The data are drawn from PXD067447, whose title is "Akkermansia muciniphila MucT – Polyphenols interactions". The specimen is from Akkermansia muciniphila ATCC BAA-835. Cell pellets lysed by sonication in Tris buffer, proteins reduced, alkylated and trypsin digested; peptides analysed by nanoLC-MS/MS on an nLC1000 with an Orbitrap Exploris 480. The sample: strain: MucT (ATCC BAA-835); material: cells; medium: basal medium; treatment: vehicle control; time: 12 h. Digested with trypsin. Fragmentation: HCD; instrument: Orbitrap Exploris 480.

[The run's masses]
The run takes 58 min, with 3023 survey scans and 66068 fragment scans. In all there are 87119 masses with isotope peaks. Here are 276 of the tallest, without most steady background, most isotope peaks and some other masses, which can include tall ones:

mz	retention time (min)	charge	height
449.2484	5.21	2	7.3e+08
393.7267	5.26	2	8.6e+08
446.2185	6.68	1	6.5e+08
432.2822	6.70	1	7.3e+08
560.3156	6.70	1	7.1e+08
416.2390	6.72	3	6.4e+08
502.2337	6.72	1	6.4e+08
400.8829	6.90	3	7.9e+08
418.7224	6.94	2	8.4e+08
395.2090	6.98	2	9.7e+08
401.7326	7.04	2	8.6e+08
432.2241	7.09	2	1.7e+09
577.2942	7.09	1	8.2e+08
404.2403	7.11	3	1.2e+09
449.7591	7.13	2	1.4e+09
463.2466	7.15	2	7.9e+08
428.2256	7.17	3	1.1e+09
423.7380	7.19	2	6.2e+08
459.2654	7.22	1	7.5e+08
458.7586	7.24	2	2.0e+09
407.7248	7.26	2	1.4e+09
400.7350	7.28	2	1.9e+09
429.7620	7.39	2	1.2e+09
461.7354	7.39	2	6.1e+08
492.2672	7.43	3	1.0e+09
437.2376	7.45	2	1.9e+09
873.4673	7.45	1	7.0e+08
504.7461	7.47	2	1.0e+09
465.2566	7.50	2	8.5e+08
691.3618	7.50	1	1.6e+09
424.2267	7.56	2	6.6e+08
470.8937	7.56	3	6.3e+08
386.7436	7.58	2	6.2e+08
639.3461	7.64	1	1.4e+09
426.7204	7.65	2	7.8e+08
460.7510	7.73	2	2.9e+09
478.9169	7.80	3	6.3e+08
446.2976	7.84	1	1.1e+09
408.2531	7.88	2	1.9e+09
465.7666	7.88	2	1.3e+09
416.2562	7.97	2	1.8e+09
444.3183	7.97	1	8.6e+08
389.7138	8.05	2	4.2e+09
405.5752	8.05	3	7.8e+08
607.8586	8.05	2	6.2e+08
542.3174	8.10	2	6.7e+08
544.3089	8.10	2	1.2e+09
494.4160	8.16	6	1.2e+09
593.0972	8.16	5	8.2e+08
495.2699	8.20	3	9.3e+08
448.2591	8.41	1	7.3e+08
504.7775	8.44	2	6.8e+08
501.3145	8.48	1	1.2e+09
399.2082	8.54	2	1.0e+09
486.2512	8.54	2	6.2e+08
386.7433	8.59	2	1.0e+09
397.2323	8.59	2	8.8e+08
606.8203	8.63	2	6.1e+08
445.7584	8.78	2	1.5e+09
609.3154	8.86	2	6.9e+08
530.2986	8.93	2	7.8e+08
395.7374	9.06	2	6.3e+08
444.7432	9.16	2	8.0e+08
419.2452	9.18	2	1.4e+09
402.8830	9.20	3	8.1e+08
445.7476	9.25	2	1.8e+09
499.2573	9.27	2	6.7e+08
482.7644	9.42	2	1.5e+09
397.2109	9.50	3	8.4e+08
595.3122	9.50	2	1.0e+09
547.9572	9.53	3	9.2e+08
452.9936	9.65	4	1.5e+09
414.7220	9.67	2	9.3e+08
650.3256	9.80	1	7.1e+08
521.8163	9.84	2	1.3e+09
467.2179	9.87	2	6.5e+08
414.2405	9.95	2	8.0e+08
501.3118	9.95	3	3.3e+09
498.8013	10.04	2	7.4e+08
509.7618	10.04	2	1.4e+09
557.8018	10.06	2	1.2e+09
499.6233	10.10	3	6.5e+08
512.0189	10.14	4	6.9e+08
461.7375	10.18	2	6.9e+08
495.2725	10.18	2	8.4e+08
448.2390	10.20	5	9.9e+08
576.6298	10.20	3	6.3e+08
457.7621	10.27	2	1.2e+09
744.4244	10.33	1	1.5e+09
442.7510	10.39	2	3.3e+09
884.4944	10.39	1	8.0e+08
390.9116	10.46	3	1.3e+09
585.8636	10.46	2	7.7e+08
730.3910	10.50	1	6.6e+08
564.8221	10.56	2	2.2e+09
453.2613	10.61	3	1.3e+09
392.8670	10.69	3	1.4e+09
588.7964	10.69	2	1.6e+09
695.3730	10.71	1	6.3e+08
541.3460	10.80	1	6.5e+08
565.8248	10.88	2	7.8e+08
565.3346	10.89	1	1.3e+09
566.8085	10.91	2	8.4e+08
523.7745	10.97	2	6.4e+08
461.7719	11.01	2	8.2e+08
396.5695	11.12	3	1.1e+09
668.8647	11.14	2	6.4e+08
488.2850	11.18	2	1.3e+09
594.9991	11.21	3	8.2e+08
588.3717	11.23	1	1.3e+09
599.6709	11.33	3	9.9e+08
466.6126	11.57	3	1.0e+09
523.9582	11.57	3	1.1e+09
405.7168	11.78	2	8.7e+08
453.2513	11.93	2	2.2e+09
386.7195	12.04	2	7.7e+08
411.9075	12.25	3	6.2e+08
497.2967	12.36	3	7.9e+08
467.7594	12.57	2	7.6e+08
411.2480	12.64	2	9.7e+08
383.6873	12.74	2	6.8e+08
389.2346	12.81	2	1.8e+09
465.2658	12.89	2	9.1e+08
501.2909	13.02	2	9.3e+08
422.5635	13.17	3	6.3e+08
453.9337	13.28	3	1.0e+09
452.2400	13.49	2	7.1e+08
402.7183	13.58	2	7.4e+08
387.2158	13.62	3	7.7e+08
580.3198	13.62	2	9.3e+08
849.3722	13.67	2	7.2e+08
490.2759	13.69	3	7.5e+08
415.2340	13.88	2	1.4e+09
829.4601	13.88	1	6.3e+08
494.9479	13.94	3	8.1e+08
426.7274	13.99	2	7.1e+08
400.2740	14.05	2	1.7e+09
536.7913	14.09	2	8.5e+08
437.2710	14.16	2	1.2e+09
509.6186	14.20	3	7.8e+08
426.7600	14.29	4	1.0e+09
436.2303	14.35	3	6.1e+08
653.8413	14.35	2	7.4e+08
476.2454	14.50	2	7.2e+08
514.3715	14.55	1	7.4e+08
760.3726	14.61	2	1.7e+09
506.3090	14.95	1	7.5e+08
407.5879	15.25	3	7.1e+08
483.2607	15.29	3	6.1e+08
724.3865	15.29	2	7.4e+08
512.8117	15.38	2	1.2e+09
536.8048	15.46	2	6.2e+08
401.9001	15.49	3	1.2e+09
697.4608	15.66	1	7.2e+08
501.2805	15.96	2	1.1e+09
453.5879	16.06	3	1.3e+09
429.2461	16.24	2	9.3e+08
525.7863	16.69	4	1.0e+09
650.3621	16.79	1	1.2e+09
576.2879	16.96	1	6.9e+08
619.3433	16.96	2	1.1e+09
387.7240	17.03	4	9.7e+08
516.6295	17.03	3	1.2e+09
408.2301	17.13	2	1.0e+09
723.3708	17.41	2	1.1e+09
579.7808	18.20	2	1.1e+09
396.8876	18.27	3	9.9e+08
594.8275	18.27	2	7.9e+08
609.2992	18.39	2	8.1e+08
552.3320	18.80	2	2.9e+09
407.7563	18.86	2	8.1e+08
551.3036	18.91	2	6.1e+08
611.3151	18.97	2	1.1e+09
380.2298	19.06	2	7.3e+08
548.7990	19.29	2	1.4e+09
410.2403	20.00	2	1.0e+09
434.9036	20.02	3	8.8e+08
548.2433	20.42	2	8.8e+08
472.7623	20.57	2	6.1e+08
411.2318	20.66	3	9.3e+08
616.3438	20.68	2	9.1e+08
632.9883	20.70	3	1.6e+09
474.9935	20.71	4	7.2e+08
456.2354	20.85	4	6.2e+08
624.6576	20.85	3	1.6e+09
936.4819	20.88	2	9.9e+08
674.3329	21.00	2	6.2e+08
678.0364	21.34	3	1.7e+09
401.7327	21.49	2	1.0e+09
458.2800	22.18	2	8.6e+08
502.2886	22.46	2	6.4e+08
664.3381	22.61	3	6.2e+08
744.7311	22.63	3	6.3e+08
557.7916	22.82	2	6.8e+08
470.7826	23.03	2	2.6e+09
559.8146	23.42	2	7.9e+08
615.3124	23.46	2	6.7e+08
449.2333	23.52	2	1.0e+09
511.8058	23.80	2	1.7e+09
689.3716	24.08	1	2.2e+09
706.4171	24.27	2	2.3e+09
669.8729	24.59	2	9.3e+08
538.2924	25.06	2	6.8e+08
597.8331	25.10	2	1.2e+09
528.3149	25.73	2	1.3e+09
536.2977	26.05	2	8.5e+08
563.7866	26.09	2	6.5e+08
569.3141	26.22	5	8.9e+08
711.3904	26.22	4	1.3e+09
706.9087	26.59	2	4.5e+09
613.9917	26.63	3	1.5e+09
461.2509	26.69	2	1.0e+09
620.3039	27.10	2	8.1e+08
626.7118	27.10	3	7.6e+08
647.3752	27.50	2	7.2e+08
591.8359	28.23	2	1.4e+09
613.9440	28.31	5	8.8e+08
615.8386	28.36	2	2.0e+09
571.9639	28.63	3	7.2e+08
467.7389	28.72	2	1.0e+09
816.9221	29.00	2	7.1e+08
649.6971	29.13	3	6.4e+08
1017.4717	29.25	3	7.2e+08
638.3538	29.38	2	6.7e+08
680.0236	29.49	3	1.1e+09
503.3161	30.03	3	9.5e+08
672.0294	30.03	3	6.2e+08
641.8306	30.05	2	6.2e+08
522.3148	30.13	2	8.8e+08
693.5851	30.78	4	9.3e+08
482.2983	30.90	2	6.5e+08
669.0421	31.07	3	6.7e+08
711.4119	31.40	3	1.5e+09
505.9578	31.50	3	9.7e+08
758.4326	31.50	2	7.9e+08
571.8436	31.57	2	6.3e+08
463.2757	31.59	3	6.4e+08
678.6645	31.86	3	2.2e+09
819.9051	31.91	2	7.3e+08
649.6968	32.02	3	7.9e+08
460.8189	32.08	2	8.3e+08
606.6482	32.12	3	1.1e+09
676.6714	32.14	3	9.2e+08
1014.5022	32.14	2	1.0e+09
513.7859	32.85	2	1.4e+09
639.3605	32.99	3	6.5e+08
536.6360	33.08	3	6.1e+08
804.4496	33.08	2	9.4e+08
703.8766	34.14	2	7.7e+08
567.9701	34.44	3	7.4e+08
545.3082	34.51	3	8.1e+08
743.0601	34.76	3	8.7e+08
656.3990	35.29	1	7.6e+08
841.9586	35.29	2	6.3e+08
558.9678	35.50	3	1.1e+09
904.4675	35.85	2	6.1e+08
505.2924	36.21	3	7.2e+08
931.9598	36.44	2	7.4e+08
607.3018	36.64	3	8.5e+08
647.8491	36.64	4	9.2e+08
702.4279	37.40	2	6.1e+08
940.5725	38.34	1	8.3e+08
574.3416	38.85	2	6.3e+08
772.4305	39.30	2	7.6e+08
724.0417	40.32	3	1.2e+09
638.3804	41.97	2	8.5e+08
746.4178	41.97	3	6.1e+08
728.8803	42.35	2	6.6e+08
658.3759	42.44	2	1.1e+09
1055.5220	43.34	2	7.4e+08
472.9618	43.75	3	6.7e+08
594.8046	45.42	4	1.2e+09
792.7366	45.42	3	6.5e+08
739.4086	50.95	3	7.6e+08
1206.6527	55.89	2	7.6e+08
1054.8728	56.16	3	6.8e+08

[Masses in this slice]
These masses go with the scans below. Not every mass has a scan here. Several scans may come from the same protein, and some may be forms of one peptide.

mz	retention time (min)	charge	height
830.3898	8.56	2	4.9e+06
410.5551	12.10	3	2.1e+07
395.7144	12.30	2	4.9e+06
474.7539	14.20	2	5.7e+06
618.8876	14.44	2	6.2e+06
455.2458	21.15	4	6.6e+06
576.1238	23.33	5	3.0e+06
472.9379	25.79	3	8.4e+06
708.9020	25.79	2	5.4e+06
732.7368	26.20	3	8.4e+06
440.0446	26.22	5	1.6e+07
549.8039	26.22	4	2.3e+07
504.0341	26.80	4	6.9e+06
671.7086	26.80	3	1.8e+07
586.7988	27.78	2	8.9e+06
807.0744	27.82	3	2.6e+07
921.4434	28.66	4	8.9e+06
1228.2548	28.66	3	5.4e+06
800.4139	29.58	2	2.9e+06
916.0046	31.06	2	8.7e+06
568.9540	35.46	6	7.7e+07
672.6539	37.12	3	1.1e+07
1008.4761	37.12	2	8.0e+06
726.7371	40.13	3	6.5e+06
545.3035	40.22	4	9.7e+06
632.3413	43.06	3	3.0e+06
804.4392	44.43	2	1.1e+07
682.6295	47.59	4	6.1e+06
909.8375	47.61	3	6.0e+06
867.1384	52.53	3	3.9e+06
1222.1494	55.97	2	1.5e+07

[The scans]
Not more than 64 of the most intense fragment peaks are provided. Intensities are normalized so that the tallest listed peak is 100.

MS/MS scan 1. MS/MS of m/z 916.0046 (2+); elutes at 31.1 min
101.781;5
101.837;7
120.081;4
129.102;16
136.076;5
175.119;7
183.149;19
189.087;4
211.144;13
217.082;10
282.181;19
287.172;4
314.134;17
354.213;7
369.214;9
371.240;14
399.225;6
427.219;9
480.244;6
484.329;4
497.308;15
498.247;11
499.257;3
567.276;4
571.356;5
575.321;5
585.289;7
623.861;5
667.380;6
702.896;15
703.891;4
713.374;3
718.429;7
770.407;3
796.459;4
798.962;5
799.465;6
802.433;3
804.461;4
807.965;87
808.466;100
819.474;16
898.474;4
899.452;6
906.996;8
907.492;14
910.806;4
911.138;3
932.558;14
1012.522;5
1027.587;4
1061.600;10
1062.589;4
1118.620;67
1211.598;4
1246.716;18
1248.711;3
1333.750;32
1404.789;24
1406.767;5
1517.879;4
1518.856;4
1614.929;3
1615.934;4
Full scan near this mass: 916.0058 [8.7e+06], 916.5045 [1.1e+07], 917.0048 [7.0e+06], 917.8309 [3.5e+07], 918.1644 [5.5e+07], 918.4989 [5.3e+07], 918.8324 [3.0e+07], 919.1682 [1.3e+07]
Potential peptides:
- SEPIASKGEITFSLPVR (confidence 0.99)
Identified fragments: 120.081 is Imm-F, 175.119 is y1, 183.149 is PI-28 internal, 189.087 is a2, 211.144 is PI internal, 217.082 is b2, 282.181 is PIA internal, 287.172 is ASK internal, 314.134 is b3, 354.213 is y3-17, 369.214 is PIAS internal, 371.240 is y3, 399.225 is a4, 427.219 is b4, 480.244 is b5-18, 484.329 is y4, 497.308 is PIASK internal, 567.276 is b6-18, 571.356 is y5, 585.289 is b6, 623.861 is y11^2, 667.380 is y12^2, 702.896 is y13^2, 718.429 is y6, 770.407 is b8, 798.962 is y15-18^2, 799.465 is y15-18^2 isotope, 807.965 is y15^2, 808.466 is y15^2 isotope, 819.474 is y7, 899.452 is b9, 906.996 is precursor-18^2, 907.492 is precursor-17^2, 932.558 is y8, 1012.522 is b10, 1061.600 is y9, 1118.620 is y10, 1246.716 is y11, 1333.750 is y12, 1404.789 is y13, 1517.879 is y14, 1614.929 is y15, 1615.934 is y15 isotope

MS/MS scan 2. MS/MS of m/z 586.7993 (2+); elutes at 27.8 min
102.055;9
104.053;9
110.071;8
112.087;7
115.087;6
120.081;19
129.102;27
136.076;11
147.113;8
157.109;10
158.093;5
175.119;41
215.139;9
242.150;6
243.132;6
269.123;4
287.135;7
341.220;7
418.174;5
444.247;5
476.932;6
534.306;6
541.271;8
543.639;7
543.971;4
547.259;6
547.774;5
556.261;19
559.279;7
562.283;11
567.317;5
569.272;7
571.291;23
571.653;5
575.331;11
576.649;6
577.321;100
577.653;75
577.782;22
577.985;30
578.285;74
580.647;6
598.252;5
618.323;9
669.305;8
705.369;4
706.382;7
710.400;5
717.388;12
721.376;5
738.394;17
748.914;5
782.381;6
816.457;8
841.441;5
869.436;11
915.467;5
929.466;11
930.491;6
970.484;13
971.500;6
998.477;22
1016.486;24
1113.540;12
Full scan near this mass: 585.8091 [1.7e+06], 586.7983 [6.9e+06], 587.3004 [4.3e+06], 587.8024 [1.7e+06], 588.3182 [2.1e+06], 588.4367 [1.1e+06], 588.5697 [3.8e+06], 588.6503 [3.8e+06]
Potential peptides:
- RSFLAYMER (confidence 0.99)
Identified fragments: 102.055 is Imm-E, 104.053 is Imm-M, 112.087 is Imm-R-17, 120.081 is Imm-F, 136.076 is Imm-Y, 157.109 is y1-18, 158.093 is y1-17, 175.119 is y1, 287.135 is y2-17, 418.174 is y3-17, 575.331 is b5, 578.285 is precursor-17^2, 669.305 is y5, 710.400 is a6, 738.394 is b6, 782.381 is y6, 841.441 is a7, 869.436 is b7, 970.484 is a8, 998.477 is b8, 1016.486 is y8

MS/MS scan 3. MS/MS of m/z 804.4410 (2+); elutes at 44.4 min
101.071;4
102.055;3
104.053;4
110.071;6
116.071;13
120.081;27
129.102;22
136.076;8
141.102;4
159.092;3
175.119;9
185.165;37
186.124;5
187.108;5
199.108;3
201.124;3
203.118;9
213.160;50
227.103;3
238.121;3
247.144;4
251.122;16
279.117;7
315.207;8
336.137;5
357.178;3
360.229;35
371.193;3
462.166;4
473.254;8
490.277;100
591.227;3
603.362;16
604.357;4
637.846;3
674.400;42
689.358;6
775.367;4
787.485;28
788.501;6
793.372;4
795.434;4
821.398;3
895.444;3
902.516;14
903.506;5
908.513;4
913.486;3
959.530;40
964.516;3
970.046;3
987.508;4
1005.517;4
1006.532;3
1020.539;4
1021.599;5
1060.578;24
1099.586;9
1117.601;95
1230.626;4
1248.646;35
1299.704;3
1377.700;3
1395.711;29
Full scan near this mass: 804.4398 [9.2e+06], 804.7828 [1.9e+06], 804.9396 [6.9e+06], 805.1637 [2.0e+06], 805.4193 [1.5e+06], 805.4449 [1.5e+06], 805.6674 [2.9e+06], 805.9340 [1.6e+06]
Potential peptides:
- IVFMGTGDIAIPAFR (confidence 0.90)
Identified fragments: 104.053 is Imm-M, 120.081 is Imm-F, 175.119 is y1, 185.165 is a2, 213.160 is b2, 247.144 is VF internal, 251.122 is FM-28 internal, 279.117 is FM internal, 336.137 is FMG internal, 357.178 is GDIA internal, 360.229 is b3, 473.254 is b4-18, 490.277 is y4, 603.362 is y5, 674.400 is y6, 689.358 is y13-18^2, 787.485 is y7, 795.434 is precursor-18^2, 902.516 is y8, 959.530 is y9, 1005.517 is b10, 1060.578 is y10, 1099.586 is y11-18, 1117.601 is y11, 1230.626 is y12-18, 1248.646 is y12, 1377.700 is y13-18, 1395.711 is y13

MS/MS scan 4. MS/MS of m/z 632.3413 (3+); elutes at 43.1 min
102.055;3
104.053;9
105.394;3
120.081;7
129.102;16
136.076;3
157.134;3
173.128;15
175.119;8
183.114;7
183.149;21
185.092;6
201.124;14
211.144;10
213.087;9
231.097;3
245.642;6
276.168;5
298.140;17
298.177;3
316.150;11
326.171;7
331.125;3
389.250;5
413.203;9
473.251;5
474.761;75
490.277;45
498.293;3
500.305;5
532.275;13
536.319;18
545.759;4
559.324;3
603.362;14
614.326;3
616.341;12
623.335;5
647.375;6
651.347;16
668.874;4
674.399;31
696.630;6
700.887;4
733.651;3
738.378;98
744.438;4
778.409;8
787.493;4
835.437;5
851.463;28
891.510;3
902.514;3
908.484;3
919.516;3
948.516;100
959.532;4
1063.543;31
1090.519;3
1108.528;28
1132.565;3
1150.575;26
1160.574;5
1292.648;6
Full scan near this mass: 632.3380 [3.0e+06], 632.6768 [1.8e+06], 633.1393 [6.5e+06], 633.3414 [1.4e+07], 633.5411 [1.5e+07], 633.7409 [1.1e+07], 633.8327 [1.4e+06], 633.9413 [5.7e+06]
Compared with scan 3, this peptide measures about 287.13 Da heavier. The peaks in common include scan 3's y1, y4, y5, y6, y7, y8 and y9. Moved by the same mass: scan 3's b2 to 500.305 (b4 here), b3 to 647.375 (b5 here), b10 to 1292.648 (b12 here).
Potential peptides:
- MRIVFMGTGDIAIPAFR (confidence 0.99)
Identified fragments: 104.053 is Imm-M, 120.081 is Imm-F, 175.119 is y1, 201.124 is b3^2, 245.642 is y4^2, 331.125 is GTGD internal, 473.251 is y4-17, 490.277 is y4, 500.305 is b4, 545.759 is b10-18^2, 603.362 is y5, 647.375 is b5, 674.399 is y6, 778.409 is b6, 787.493 is y7, 835.437 is b7, 902.514 is y8, 959.532 is y9, 1090.519 is b10-18, 1108.528 is b10, 1292.648 is b12

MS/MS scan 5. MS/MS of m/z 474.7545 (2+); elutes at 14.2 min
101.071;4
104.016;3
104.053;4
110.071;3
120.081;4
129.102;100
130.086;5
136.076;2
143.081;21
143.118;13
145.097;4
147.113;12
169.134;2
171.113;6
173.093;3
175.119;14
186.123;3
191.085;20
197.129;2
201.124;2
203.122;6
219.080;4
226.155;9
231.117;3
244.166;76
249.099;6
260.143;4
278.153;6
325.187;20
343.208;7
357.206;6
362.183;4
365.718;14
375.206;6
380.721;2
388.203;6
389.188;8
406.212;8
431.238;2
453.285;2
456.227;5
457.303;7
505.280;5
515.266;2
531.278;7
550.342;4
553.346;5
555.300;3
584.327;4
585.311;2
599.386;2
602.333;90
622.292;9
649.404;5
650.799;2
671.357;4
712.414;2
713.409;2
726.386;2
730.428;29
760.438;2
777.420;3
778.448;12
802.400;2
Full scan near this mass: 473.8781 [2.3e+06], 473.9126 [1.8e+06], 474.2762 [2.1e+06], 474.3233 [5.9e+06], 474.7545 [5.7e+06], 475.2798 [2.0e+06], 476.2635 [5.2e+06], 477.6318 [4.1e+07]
Potential peptides:
- SMKPVQMK (confidence 0.99)
Identified fragments: 101.071 is Imm-Q, 104.053 is Imm-M, 129.102 is y1-18, 130.086 is y1-17, 147.113 is y1, 191.085 is a2, 219.080 is b2, 260.143 is y2-18, 278.153 is y2, 325.187 is PVQ internal, 357.206 is y6-17^2, 365.718 is y6^2, 388.203 is y3-18, 389.188 is y3-17, 406.212 is y3, 431.238 is y7^2, 453.285 is KPVQ internal, 456.227 is PVQM internal, 505.280 is y4, 585.311 is y5-17, 602.333 is y5, 671.357 is b6, 730.428 is y6, 802.400 is b7

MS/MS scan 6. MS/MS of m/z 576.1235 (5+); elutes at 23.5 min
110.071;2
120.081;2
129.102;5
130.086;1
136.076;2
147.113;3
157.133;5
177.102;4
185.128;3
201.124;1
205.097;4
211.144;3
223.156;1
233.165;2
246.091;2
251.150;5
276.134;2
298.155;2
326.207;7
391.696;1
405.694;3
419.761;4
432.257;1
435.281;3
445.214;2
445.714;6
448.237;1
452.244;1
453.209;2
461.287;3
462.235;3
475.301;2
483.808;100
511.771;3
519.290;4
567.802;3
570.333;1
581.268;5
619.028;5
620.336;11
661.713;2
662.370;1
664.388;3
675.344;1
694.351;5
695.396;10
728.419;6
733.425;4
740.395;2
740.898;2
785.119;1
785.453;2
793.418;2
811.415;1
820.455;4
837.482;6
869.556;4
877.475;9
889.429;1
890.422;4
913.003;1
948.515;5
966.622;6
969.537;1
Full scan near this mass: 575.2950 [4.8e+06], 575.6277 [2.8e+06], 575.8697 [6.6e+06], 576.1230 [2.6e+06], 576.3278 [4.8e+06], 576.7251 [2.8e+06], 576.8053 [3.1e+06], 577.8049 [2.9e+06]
Potential peptides:
- HSDLAGLVTQPDRPVGRHQVLTAPAIK (confidence 0.90)
Identified fragments: 110.071 is Imm-H, 129.102 is y1-18, 130.086 is y1-17, 147.113 is y1, 453.209 is b4, 511.771 is b10^2, 581.268 is b6, 619.028 is y17^3, 661.713 is y18^3, 694.351 is b7, 695.396 is y19^3, 728.419 is y20^3, 785.119 is y22^3, 785.453 is y22^3 isotope, 793.418 is b8

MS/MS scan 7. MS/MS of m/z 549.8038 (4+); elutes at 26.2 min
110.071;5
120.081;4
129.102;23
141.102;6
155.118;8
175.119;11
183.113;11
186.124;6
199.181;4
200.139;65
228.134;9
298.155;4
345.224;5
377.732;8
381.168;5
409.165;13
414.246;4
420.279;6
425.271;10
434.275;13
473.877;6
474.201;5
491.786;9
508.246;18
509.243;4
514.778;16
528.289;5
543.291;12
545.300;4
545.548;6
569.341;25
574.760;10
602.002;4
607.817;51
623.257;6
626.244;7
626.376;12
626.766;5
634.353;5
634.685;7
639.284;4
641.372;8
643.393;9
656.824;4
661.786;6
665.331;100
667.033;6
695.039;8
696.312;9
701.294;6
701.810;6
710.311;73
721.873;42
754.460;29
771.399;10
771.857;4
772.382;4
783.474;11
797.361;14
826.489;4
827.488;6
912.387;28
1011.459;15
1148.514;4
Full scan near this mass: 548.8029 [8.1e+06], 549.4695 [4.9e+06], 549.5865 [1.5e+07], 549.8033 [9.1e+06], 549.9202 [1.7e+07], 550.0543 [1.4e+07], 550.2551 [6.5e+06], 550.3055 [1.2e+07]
Potential peptides:
- LLRADGKIDWTRPAEEIGR (confidence 0.99)
Identified fragments: 175.119 is y1, 186.124 is GK internal, 199.181 is a2, 345.224 is y3, 377.732 is b7^2, 425.271 is b8-18^2, 434.275 is b8^2, 491.786 is b9^2, 514.778 is y9^2, 543.291 is y14^3, 545.300 is precursor-18^4, 545.548 is precursor-17^4, 569.341 is b5, 607.817 is y10^2, 656.824 is y11-17^2, 665.331 is y11^2, 695.039 is y18^3, 721.873 is y12^2, 754.460 is b7, 771.399 is y7
Looks chimeric with: NLPACHVDTGMGFER (3+, m/z 549.59): 228.134 is b2, 696.312 is y6, 797.361 is y7, 912.387 is y8, 1011.459 is y9, 1148.514 is y10

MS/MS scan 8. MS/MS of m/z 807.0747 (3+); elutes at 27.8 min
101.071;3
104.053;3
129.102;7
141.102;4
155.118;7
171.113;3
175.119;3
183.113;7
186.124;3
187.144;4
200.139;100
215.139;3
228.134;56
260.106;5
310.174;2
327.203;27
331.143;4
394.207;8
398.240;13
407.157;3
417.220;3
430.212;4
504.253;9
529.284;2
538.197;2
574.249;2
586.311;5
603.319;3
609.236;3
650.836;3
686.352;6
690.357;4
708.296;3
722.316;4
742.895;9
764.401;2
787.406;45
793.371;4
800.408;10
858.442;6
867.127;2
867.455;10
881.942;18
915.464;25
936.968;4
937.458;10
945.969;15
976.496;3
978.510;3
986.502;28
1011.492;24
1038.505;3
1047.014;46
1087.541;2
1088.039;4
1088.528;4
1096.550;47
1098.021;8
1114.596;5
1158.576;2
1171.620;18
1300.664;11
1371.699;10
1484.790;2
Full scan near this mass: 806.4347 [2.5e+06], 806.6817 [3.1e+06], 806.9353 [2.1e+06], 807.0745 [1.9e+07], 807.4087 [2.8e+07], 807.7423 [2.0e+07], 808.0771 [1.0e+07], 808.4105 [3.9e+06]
Potential peptides:
- NIVAMQYDLAEGKAGAPSVSGNAR (confidence 0.99)
Identified fragments: 101.071 is Imm-Q, 104.053 is Imm-M, 171.113 is VA internal, 175.119 is y1, 186.124 is GK internal, 200.139 is a2, 228.134 is b2, 260.106 is MQ internal, 310.174 is b3-17, 327.203 is b3, 331.143 is AMQ internal, 394.207 is y8^2, 398.240 is b4, 407.157 is QYD internal, 417.220 is y4, 430.212 is VAMQ internal, 504.253 is y5, 529.284 is b5, 538.197 is MQYD internal, 586.311 is y13^2, 603.319 is y6, 650.836 is y14^2, 686.352 is y15^2, 690.357 is y7, 742.895 is y16^2, 787.406 is y8, 800.408 is y17^2, 858.442 is y9, 881.942 is y18^2, 915.464 is y10, 936.968 is y19-18^2, 937.458 is y19-17^2, 945.969 is y19^2, 986.502 is y11, 1011.492 is y20^2, 1047.014 is y21^2, 1087.541 is b22^2, 1088.039 is y22-17^2, 1096.550 is y22^2, 1114.596 is y12, 1171.620 is y13, 1300.664 is y14, 1371.699 is y15, 1484.790 is y16

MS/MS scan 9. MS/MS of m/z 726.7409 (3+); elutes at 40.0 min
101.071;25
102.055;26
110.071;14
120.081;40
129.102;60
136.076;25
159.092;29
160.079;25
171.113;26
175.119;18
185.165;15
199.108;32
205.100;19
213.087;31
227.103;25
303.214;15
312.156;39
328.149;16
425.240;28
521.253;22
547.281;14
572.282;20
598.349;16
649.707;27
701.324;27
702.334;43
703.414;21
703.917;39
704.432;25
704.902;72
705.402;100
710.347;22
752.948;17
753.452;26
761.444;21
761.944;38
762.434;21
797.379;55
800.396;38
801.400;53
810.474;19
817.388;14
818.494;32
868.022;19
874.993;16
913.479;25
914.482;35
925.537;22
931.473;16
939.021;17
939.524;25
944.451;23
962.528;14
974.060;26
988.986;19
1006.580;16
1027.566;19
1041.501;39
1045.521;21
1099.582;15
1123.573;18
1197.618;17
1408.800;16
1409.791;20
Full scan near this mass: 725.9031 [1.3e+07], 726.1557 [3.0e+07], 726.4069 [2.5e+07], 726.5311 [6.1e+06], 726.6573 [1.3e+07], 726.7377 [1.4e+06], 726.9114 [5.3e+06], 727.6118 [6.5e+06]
Potential peptides:
- MTPDVLLPVIHSIEKGTATR (confidence 0.90)
Identified fragments: 102.055 is Imm-E, 110.071 is Imm-H, 175.119 is y1, 205.100 is a2, 704.902 is y13^2, 705.402 is y13^2 isotope, 761.444 is y14^2, 962.528 is y9, 1099.582 is y10, 1408.800 is y13
Looks chimeric with: TPEWFGVIDSWKKQYPFSYEDRK (4+, m/z 727.36): 199.108 is b2, 303.214 is y2, 328.149 is b3, 710.347 is y5, 797.379 is y6, 817.388 is b7, 944.451 is y7, 1041.501 is y8

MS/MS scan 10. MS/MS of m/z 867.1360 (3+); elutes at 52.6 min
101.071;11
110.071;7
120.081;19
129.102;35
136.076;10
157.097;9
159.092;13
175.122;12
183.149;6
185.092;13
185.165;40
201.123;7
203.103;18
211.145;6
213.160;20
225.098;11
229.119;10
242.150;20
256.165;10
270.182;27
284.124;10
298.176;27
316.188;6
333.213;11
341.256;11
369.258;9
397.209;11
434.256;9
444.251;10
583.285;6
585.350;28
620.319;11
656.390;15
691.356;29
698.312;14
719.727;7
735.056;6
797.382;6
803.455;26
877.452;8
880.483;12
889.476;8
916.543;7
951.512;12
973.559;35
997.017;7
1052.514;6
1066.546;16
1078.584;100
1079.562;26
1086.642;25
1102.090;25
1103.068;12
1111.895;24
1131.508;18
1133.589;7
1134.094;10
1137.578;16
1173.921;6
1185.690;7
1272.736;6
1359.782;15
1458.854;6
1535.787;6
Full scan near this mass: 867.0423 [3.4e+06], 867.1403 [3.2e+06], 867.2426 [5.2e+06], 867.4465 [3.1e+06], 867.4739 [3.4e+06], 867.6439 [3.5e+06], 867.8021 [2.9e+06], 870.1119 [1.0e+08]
Potential peptides:
- TTLQPGEIWDVSSVLGIFAPGQKR (confidence 0.99)
Identified fragments: 101.071 is Imm-Q, 120.081 is Imm-F, 159.092 is Imm-W, 175.122 is y1, 185.092 is b2-18, 203.103 is b2, 242.150 is LQ internal, 284.124 is PGE internal, 298.176 is b3-18, 316.188 is b3, 397.209 is PGEI internal, 444.251 is b4, 585.350 is y5, 656.390 is y6, 803.455 is y7, 880.483 is y16^2, 916.543 is y8, 973.559 is y9, 1078.584 is y20^2, 1086.642 is y10, 1133.589 is y21-18^2, 1134.094 is y21-17^2, 1272.736 is y12, 1359.782 is y13, 1458.854 is y14
Looks chimeric with: IVGVVETNWPDEARSFAAADPLTDKIGQNVADFLAADMKR (5+, m/z 867.04): 213.160 is b2, 270.182 is b3, 434.256 is y3, 620.319 is y5, 691.356 is y6, 951.512 is y8, 1066.546 is y9, 1137.578 is y10

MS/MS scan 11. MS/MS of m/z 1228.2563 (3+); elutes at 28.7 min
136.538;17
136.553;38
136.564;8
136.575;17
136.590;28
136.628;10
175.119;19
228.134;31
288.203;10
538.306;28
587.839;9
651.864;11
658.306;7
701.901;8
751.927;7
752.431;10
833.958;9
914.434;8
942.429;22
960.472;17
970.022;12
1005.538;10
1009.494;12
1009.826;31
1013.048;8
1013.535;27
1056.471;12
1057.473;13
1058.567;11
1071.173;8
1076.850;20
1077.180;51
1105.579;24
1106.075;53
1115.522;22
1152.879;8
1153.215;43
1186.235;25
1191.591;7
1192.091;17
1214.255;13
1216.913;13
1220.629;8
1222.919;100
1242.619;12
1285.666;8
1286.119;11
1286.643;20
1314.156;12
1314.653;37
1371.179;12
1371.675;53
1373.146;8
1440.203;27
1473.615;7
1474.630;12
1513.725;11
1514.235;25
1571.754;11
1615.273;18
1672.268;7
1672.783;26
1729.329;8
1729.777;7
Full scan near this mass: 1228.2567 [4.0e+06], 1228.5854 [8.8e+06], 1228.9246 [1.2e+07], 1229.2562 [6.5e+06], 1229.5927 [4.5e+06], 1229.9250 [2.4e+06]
Potential peptides:
- GAVLDSDFHNGSTGDSNAGNTYTVQVPSRGNYILR (confidence 0.90)
Identified fragments: 175.119 is y1, 228.134 is b3, 288.203 is y2, 538.306 is y9^2, 587.839 is y10^2, 651.864 is y11^2, 658.306 is b7, 751.927 is y13^2, 752.431 is y13^2 isotope, 914.434 is a9, 942.429 is b9, 1056.471 is b10, 1057.473 is b10 isotope, 1058.567 is y9-17, 1105.579 is y20^2, 1106.075 is y20^2 isotope, 1191.591 is y22^2, 1192.091 is y22^2 isotope, 1314.156 is y25^2, 1314.653 is y25^2 isotope, 1371.179 is y26^2, 1473.615 is b15, 1474.630 is b15 isotope

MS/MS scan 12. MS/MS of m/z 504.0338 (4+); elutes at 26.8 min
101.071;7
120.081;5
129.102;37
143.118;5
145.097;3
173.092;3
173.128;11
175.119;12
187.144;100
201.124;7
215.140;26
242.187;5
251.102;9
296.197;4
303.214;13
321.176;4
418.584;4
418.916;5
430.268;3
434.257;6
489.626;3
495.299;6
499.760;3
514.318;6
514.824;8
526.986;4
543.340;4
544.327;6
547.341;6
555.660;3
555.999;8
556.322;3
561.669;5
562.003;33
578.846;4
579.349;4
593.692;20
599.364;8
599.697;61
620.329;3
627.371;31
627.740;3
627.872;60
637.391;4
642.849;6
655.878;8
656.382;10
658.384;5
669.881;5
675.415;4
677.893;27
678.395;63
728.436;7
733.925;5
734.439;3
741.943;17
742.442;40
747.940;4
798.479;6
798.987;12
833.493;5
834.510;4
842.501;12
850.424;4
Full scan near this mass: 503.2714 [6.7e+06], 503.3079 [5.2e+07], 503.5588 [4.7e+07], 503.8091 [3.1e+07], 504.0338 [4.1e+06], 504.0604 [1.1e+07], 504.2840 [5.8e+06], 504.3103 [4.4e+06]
Potential peptides:
- GGDKGNNKLNLAGVQLLSSK (confidence 0.90)
Identified fragments: 101.071 is Imm-Q, 129.102 is y1-18, 321.176 is y3, 434.257 is y4, 499.760 is b10^2, 547.341 is y5, 556.322 is y11-18^2, 620.329 is b13^2, 658.384 is y6-17, 675.415 is y6, 733.925 is y14-18^2, 734.439 is y14-17^2

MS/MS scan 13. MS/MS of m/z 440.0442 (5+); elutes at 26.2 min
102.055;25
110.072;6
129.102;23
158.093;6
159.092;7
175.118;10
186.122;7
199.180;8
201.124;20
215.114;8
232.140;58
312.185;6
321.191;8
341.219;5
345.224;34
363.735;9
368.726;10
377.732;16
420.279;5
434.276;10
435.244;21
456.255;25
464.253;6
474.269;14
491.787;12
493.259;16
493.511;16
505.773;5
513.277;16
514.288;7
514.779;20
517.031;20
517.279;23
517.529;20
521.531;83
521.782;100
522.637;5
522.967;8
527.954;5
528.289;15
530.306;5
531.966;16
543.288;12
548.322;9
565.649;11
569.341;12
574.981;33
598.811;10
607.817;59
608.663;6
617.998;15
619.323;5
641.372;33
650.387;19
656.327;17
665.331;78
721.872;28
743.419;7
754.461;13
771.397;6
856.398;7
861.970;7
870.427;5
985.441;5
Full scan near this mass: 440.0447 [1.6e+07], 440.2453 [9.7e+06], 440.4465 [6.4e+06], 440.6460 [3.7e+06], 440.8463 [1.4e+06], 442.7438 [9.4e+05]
The same neutral mass as scan 7, in a different charge state and at about the same time. Shared peaks include scan 7's y1, y3, y7, y9^2, y10^2, y11^2, y12^2 and y14^3.
Potential peptides:
- LLRADGKIDWTRPAEEIGR (confidence 0.99)
Identified fragments: 102.055 is Imm-E, 158.093 is y1-17, 159.092 is Imm-W, 175.118 is y1, 186.122 is GK internal, 199.180 is a2, 215.114 is y2-17, 232.140 is y2, 345.224 is y3, 368.726 is b7-18^2, 377.732 is b7^2, 434.276 is b8^2, 456.255 is y4-18, 464.253 is y8^2, 474.269 is y4, 491.787 is b9^2, 505.773 is y9-18^2, 514.779 is y9^2, 531.966 is b14^3, 543.288 is y14^3, 569.341 is b5, 574.981 is b15^3, 598.811 is y10-18^2, 607.817 is y10^2, 617.998 is b16^3, 665.331 is y11^2, 721.872 is y12^2, 754.461 is b7, 771.397 is y7, 861.970 is b15^2

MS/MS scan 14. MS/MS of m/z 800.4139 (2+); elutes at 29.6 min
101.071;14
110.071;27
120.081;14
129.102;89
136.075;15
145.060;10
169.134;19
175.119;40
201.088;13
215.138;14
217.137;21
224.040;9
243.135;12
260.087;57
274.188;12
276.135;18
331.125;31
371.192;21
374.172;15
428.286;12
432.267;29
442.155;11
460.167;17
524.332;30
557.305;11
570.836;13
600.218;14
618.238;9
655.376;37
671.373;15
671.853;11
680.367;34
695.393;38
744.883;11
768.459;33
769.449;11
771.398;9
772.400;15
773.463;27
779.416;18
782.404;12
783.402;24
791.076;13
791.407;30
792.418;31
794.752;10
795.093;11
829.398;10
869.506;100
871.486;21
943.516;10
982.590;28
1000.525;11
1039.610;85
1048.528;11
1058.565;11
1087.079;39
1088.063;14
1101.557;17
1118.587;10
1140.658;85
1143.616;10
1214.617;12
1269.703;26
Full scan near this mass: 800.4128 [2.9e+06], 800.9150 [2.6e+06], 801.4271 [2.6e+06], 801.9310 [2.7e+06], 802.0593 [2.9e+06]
Potential peptides:
- SGDAETGITIMHIVR (confidence 0.99)
Identified fragments: 110.071 is Imm-H, 145.060 is b2, 175.119 is y1, 201.088 is AE internal, 215.138 is IT internal, 260.087 is b3, 274.188 is y2, 331.125 is b4, 442.155 is b5-18, 460.167 is b5, 524.332 is y4, 570.836 is y10^2, 618.238 is b7, 655.376 is y5, 768.459 is y6, 791.407 is precursor-18^2, 869.506 is y7, 982.590 is y8, 1039.610 is y9, 1140.658 is y10, 1269.703 is y11

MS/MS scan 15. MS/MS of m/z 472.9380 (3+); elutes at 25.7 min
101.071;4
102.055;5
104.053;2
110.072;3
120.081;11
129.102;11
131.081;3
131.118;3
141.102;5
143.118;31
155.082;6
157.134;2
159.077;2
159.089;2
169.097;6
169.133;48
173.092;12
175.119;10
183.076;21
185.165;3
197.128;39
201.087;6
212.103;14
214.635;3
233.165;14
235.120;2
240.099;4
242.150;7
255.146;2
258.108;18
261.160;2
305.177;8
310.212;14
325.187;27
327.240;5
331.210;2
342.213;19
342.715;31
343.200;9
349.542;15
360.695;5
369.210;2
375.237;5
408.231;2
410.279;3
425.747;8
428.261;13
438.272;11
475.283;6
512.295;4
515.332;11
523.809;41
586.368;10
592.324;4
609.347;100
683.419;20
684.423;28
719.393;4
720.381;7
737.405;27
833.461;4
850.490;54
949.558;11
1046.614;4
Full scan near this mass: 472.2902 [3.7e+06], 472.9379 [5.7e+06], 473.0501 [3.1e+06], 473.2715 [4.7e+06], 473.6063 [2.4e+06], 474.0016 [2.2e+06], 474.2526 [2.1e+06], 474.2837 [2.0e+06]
Potential peptides:
- EAGIPVLQPHSLR (confidence 0.99)
Identified fragments: 101.071 is Imm-Q, 102.055 is a1, 110.072 is Imm-H, 169.133 is PV-28 internal, 173.092 is a2, 175.119 is y1, 183.076 is b2-18, 197.128 is PV internal, 201.087 is b2, 235.120 is PH internal, 240.099 is b3-18, 242.150 is LQ internal, 258.108 is b3, 305.177 is y5^2, 310.212 is IPV internal, 360.695 is y6-17^2, 369.210 is y6^2, 375.237 is y3, 425.747 is y7^2, 438.272 is PVLQ internal, 475.283 is y8^2, 512.295 is y4, 523.809 is y9^2, 592.324 is y5-17, 609.347 is y5, 719.393 is y6-18, 720.381 is y6-17, 737.405 is y6, 833.461 is y7-17, 850.490 is y7, 949.558 is y8, 1046.614 is y9

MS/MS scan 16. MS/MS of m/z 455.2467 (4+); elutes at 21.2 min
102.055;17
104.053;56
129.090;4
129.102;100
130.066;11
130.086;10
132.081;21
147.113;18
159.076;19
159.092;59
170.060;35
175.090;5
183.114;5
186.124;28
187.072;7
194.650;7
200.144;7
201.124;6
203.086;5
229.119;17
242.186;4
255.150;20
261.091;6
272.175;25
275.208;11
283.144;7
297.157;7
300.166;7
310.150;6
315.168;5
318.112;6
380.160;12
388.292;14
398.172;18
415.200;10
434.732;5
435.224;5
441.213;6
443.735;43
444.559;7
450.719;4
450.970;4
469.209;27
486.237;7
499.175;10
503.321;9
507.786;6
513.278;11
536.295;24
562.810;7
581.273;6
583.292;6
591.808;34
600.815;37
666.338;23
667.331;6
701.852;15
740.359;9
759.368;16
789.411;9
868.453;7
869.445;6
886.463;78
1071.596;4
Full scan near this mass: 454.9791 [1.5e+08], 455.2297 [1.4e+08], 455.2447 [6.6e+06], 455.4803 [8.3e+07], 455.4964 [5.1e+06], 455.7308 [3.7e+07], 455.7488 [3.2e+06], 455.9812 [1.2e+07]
Potential peptides:
- HSDLAGLVTQPDRPVGR (confidence 0.60)
Identified fragments: 513.278 is y9^2, 562.810 is y10^2, 581.273 is b6
Looks chimeric with: WLDAMEGKPGNDDLKK (4+, m/z 454.98): 147.113 is y1, 275.208 is y2, 388.292 is y3, 415.200 is b3, 486.237 is b4, 503.321 is y4, 789.411 is y7, 886.463 is y8

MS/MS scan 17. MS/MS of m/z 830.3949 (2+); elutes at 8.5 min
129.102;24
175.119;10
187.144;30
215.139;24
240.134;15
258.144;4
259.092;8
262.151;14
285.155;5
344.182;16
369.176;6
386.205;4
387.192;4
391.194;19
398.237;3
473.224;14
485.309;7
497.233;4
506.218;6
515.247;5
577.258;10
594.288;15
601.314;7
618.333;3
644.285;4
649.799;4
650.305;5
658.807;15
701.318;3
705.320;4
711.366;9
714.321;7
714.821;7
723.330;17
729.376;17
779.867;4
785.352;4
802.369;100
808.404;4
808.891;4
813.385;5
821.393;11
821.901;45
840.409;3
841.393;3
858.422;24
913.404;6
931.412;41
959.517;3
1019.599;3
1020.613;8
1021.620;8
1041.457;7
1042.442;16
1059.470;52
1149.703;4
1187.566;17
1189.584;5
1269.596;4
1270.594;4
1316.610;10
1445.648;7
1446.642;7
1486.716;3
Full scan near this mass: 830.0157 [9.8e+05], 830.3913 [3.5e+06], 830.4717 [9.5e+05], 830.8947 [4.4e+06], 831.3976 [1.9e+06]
Potential peptides:
- TLEEKQEPQADESR (confidence 0.99)
Identified fragments: 175.119 is y1, 187.144 is a2, 215.139 is b2, 240.134 is EK-18 internal, 258.144 is EK internal, 259.092 is EE internal, 262.151 is y2, 344.182 is b3, 386.205 is EKQ internal, 391.194 is y3, 473.224 is b4, 506.218 is y4, 515.247 is EEKQ internal, 577.258 is y5, 594.288 is y10^2, 601.314 is b5, 649.799 is y11-18^2, 650.305 is y11-18^2 isotope, 658.807 is y11^2, 705.320 is y6, 711.366 is b6-18, 714.321 is y12-18^2, 714.821 is y12-17^2, 723.330 is y12^2, 729.376 is b6, 779.867 is y13^2, 802.369 is y7, 821.393 is precursor-18^2, 840.409 is b7-18, 841.393 is b7-17, 858.422 is b7, 913.404 is y8-18, 931.412 is y8, 1041.457 is y9-18, 1042.442 is y9-17, 1059.470 is y9, 1187.566 is y10, 1269.596 is b11, 1270.594 is b11 isotope, 1316.610 is y11, 1445.648 is y12, 1446.642 is y12 isotope

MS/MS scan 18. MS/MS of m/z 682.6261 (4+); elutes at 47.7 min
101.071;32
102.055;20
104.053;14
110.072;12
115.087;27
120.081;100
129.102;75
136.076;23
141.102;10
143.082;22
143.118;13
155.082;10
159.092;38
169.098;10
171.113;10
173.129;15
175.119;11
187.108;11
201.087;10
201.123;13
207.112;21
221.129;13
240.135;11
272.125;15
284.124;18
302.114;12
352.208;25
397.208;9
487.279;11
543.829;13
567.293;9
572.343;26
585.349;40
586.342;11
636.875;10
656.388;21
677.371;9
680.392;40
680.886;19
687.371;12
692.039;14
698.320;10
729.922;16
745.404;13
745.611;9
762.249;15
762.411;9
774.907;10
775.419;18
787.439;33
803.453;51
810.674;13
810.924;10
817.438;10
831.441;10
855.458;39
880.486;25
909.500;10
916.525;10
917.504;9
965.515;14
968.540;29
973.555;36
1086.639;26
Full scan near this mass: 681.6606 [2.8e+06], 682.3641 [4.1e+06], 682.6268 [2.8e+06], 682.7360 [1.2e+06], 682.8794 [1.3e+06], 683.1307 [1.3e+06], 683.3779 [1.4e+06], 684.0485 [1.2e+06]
Against scan 10, the neutral mass is about 128.09 Da heavier. The peaks in common include scan 10's y1, y5, y6, y7, y8, y9, y10 and y16^2. Shifted by that mass: scan 10's b4 to 572.343 (b5 here).
Potential peptides:
- KTTLQPGEIWDVSSVLGIFAPGQKR (confidence 0.99)
Identified fragments: 101.071 is Imm-Q, 102.055 is Imm-E, 120.081 is Imm-F, 141.102 is AP-28 internal, 143.118 is LG-28 internal, 155.082 is PG internal, 159.092 is Imm-W, 169.098 is AP internal, 171.113 is LG internal, 175.119 is y1, 187.108 is VS internal, 284.124 is PGE internal, 302.114 is WD internal, 397.208 is PGEI internal, 487.279 is y9^2, 543.829 is y10^2, 572.343 is b5, 585.349 is y5, 636.875 is y12^2, 656.388 is y6, 680.392 is y13^2, 698.320 is PGEIWD internal, 729.922 is y14^2, 787.439 is y15^2, 803.453 is y7, 855.458 is b8, 880.486 is y16^2, 916.525 is y8, 968.540 is b9, 973.555 is y9, 1086.639 is y10

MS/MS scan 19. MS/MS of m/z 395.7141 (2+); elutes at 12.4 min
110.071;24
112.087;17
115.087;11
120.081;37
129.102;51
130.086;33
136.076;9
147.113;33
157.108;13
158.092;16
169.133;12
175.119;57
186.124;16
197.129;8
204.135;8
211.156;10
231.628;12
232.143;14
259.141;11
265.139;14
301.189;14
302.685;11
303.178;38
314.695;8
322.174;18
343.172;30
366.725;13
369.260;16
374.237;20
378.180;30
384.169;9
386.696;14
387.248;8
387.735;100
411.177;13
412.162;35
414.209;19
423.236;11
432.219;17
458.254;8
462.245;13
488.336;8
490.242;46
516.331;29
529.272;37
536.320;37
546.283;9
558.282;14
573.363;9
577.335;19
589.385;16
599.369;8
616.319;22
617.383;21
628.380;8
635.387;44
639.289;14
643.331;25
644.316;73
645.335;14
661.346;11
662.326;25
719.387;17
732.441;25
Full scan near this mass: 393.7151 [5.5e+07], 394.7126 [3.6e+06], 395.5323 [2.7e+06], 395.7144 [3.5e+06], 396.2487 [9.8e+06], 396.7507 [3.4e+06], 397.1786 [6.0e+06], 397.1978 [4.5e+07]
Potential peptides:
- ADRFPGK (confidence 0.99)
Identified fragments: 112.087 is Imm-R-17, 120.081 is Imm-F, 129.102 is y1-18, 130.086 is y1-17, 147.113 is y1, 186.124 is y2-18, 204.135 is y2, 301.189 is y3, 302.685 is y5^2, 343.172 is b3, 458.254 is RFPG internal, 462.245 is a4, 490.242 is b4, 616.319 is a6, 644.316 is b6, 719.387 is y6

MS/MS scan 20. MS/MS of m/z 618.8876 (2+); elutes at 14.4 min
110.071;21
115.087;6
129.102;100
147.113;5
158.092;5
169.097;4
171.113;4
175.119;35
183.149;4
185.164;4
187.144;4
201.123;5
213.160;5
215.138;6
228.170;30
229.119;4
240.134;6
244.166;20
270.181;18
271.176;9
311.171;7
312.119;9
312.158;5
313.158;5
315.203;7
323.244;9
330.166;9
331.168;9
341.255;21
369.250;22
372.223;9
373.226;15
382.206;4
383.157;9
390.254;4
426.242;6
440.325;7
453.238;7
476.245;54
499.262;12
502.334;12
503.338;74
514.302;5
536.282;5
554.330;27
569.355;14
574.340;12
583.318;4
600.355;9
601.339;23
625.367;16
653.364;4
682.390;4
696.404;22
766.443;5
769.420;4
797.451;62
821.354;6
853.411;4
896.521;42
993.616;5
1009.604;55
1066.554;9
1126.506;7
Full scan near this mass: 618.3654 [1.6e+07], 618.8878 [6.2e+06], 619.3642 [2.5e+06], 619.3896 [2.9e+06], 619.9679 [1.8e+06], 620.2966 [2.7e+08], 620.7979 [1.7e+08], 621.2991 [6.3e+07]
Potential peptides:
- VKLVTLQPNPK (confidence 0.99)
Identified fragments: 129.102 is y1-18, 147.113 is y1, 228.170 is b2, 244.166 is y2, 323.244 is b3-18, 341.255 is b3, 440.325 is b4, 569.355 is y10^2, 583.318 is y5, 696.404 is y6, 797.451 is y7, 896.521 is y8, 993.616 is b9, 1009.604 is y9

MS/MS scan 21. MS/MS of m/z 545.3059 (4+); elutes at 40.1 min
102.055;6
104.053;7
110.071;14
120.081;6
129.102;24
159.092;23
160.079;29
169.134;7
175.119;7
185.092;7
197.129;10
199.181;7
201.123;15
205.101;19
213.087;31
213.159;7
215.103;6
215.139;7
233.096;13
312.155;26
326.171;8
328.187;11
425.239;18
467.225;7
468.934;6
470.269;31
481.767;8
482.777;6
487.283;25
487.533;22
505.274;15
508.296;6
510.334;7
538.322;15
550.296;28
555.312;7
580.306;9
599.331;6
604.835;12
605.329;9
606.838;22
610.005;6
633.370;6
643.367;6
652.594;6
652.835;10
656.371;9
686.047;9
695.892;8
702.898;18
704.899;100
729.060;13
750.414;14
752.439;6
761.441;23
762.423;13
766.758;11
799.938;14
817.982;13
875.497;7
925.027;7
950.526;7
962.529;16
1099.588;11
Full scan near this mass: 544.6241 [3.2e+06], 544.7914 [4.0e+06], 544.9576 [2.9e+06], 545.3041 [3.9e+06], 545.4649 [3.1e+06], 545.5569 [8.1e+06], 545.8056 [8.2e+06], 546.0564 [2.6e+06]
Same neutral mass as scan 9, at another charge and at about the same time. Recurring here: scan 9's y1, y9, y10, y13^2 and y14^2.
Potential peptides:
- MTPDVLLPVIHSIEKGTATR (confidence 0.99)
Identified fragments: 102.055 is Imm-E, 104.053 is Imm-M, 110.071 is Imm-H, 169.134 is PV-28 internal, 175.119 is y1, 185.092 is PD-28 internal, 197.129 is PV internal, 201.123 is SI internal, 205.101 is a2, 213.087 is PD internal, 213.159 is VL internal, 215.103 is DV internal, 233.096 is b2, 312.155 is PDV internal, 328.187 is DVL internal, 425.239 is PDVL internal, 467.225 is HSIE internal, 470.269 is y13^3, 481.767 is y9^2, 487.283 is y18^4, 487.533 is y18^4 isotope, 505.274 is y5, 538.322 is PDVLL internal, 550.296 is y10^2, 606.838 is y11^2, 633.370 is y6, 656.371 is y12^2, 695.892 is y13-18^2, 704.899 is y13^2, 752.439 is y14-18^2, 761.441 is y14^2, 817.982 is y15^2, 875.497 is y8, 925.027 is y17^2, 962.529 is y9, 1099.588 is y10

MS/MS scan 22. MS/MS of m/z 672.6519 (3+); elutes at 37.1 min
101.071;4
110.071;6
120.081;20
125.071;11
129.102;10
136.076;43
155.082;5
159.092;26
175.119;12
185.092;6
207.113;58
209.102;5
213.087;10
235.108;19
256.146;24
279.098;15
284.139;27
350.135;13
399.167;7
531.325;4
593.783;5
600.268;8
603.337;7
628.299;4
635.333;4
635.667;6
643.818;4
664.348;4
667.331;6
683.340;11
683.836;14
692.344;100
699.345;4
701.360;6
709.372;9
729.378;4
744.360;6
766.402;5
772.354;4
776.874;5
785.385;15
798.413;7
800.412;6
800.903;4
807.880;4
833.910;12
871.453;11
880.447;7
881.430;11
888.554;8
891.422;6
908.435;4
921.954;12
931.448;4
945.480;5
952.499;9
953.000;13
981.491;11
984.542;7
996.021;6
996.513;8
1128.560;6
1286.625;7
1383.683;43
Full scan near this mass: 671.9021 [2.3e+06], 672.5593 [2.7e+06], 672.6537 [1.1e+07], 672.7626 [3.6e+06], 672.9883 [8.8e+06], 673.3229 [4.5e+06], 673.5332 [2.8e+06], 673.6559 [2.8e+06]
Potential peptides:
- AYDPWPGTFTNYWNRK (confidence 0.99)
Identified fragments: 120.081 is Imm-F, 129.102 is y1-18, 136.076 is Imm-Y, 155.082 is PG internal, 159.092 is Imm-W, 185.092 is DP-28 internal, 207.113 is a2, 213.087 is DP internal, 235.108 is b2, 256.146 is PW-28 internal, 279.098 is YD internal, 284.139 is PW internal, 350.135 is b3, 399.167 is DPW internal, 603.337 is y4, 643.818 is y10^2, 683.340 is y11-18^2, 683.836 is y11-17^2, 692.344 is y11^2, 766.402 is y5, 776.874 is y12-17^2, 785.385 is y12^2, 833.910 is y13^2, 880.447 is y6, 891.422 is y14^2, 981.491 is y7, 1128.560 is y8, 1286.625 is y10, 1383.683 is y11
Looks chimeric with: KDVTADVAALLAAQSPSVQKEFEQGKDVGSIR (5+, m/z 672.36): 175.119 is y1, 531.325 is y5, 729.378 is b7, 800.412 is b8, 871.453 is b9, 984.542 is b10

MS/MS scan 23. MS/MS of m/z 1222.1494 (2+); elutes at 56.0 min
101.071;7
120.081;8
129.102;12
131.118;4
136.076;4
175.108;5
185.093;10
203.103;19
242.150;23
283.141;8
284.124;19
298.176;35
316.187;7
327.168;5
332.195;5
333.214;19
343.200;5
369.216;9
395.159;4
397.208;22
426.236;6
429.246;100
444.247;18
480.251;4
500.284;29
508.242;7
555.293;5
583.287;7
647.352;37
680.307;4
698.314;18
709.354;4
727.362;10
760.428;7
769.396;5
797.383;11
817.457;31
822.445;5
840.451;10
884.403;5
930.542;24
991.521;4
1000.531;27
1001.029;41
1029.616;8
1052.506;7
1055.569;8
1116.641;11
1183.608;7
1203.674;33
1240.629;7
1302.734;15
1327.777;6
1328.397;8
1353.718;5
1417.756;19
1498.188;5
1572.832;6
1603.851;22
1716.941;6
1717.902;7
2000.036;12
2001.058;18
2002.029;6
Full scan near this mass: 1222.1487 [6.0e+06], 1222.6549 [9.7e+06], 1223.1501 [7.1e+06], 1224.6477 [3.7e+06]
Against scan 10, the neutral mass is about 156.10 Da lighter. Shared peaks include that scan's b2, b3 and b4. Shifted by that mass: scan 10's y5 to 429.246 (y4 here), y6 to 500.284 (y5 here), y7 to 647.352 (y6 here), y8 to 760.428 (y7 here), y9 to 817.457 (y8 here).
Potential peptides:
- TTLQPGEIWDVSSVLGIFAPGQK (confidence 0.99)
Identified fragments: 101.071 is Imm-Q, 120.081 is Imm-F, 129.102 is y1-18, 175.108 is a2, 185.093 is b2-18, 203.103 is b2, 242.150 is LQ internal, 283.141 is QPG internal, 284.124 is PGE internal, 298.176 is b3-18, 316.187 is b3, 332.195 is y3, 343.200 is TLQ internal, 397.208 is PGEI internal, 426.236 is b4-18, 429.246 is y4, 444.247 is b4, 500.284 is y5, 583.287 is PGEIW internal, 647.352 is y6, 698.314 is PGEIWD internal, 709.354 is b7-18, 727.362 is b7, 760.428 is y7, 817.457 is y8, 822.445 is b8-18, 840.451 is b8, 930.542 is y9, 991.521 is y19-18^2, 1000.531 is y19^2, 1001.029 is y19^2 isotope, 1029.616 is y10, 1116.641 is y11, 1203.674 is y12, 1240.629 is b11, 1302.734 is y13, 1417.756 is y14, 1603.851 is y15, 1716.941 is y16, 2000.036 is y19

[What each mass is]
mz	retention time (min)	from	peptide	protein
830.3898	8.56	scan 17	TLEEKQEPQADESR	Enterotoxin (B2UMB0)
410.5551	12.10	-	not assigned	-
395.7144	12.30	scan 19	ADRFPGK	Enterotoxin (B2UMB0)
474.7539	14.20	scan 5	SMKPVQMK	Enterotoxin (B2UMB0)
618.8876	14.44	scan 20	VKLVTLQPNPK	a variant or close relative of Enterotoxin (B2UMB0)
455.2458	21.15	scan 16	HSDLAGLVTQPDRPVGR (uncertain)	fmt, if the peptide is right
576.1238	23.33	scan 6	HSDLAGLVTQPDRPVGRHQVLTAPAIK	fmt
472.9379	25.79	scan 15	EAGIPVLQPHSLR	fmt
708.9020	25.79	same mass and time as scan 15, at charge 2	EAGIPVLQPHSLR	fmt
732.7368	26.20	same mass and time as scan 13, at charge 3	LLRADGKIDWTRPAEEIGR	fmt
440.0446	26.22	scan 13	LLRADGKIDWTRPAEEIGR	fmt
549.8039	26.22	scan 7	LLRADGKIDWTRPAEEIGR	fmt
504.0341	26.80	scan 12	GGDKGNNKLNLAGVQLLSSK	Enterotoxin (B2UMB0)
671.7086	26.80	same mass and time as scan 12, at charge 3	GGDKGNNKLNLAGVQLLSSK	Enterotoxin (B2UMB0)
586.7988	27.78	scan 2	RSFLAYMER	Enterotoxin (B2UMB0)
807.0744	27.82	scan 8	NIVAMQYDLAEGKAGAPSVSGNAR	Enterotoxin (B2UMB0)
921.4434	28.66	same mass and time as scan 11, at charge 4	GAVLDSDFHNGSTGDSNAGNTYTVQVPSRGNYILR	Enterotoxin (B2UMB0)
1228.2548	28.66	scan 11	GAVLDSDFHNGSTGDSNAGNTYTVQVPSRGNYILR	Enterotoxin (B2UMB0)
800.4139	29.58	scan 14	SGDAETGITIMHIVR	fmt
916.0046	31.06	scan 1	SEPIASKGEITFSLPVR	Enterotoxin (B2UMB0)
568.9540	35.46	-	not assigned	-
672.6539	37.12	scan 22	AYDPWPGTFTNYWNRK	fmt
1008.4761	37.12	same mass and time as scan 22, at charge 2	AYDPWPGTFTNYWNRK	fmt
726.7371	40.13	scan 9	MTPDVLLPVIHSIEKGTATR	fmt
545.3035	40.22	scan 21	MTPDVLLPVIHSIEKGTATR	fmt
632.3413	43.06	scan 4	MRIVFMGTGDIAIPAFR	fmt
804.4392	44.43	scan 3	IVFMGTGDIAIPAFR	fmt
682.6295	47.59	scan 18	KTTLQPGEIWDVSSVLGIFAPGQKR	Enterotoxin (B2UMB0)
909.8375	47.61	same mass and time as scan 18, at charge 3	KTTLQPGEIWDVSSVLGIFAPGQKR	Enterotoxin (B2UMB0)
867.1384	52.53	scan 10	TTLQPGEIWDVSSVLGIFAPGQKR	Enterotoxin (B2UMB0)
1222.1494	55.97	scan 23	TTLQPGEIWDVSSVLGIFAPGQK	Enterotoxin (B2UMB0)

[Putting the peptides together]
- Scans 1, 2, 5, 8, 10, 11, 12, 17, 18, 19, 20 and 23: 12 peptides of Enterotoxin (Amuc_0216, B2UMB0) or of its close relatives.
- Scans 3, 4, 6, 7, 9, 13, 14, 15, 21 and 22: 8 peptides of Methionyl-tRNA formyltransferase (fmt, B2UQR9). These scans cover residues 1-17, 22-48, 53-65, 125-139, 170-189, 203-221 and 225-240 of its 314 residues. Scan 16 may belong here too.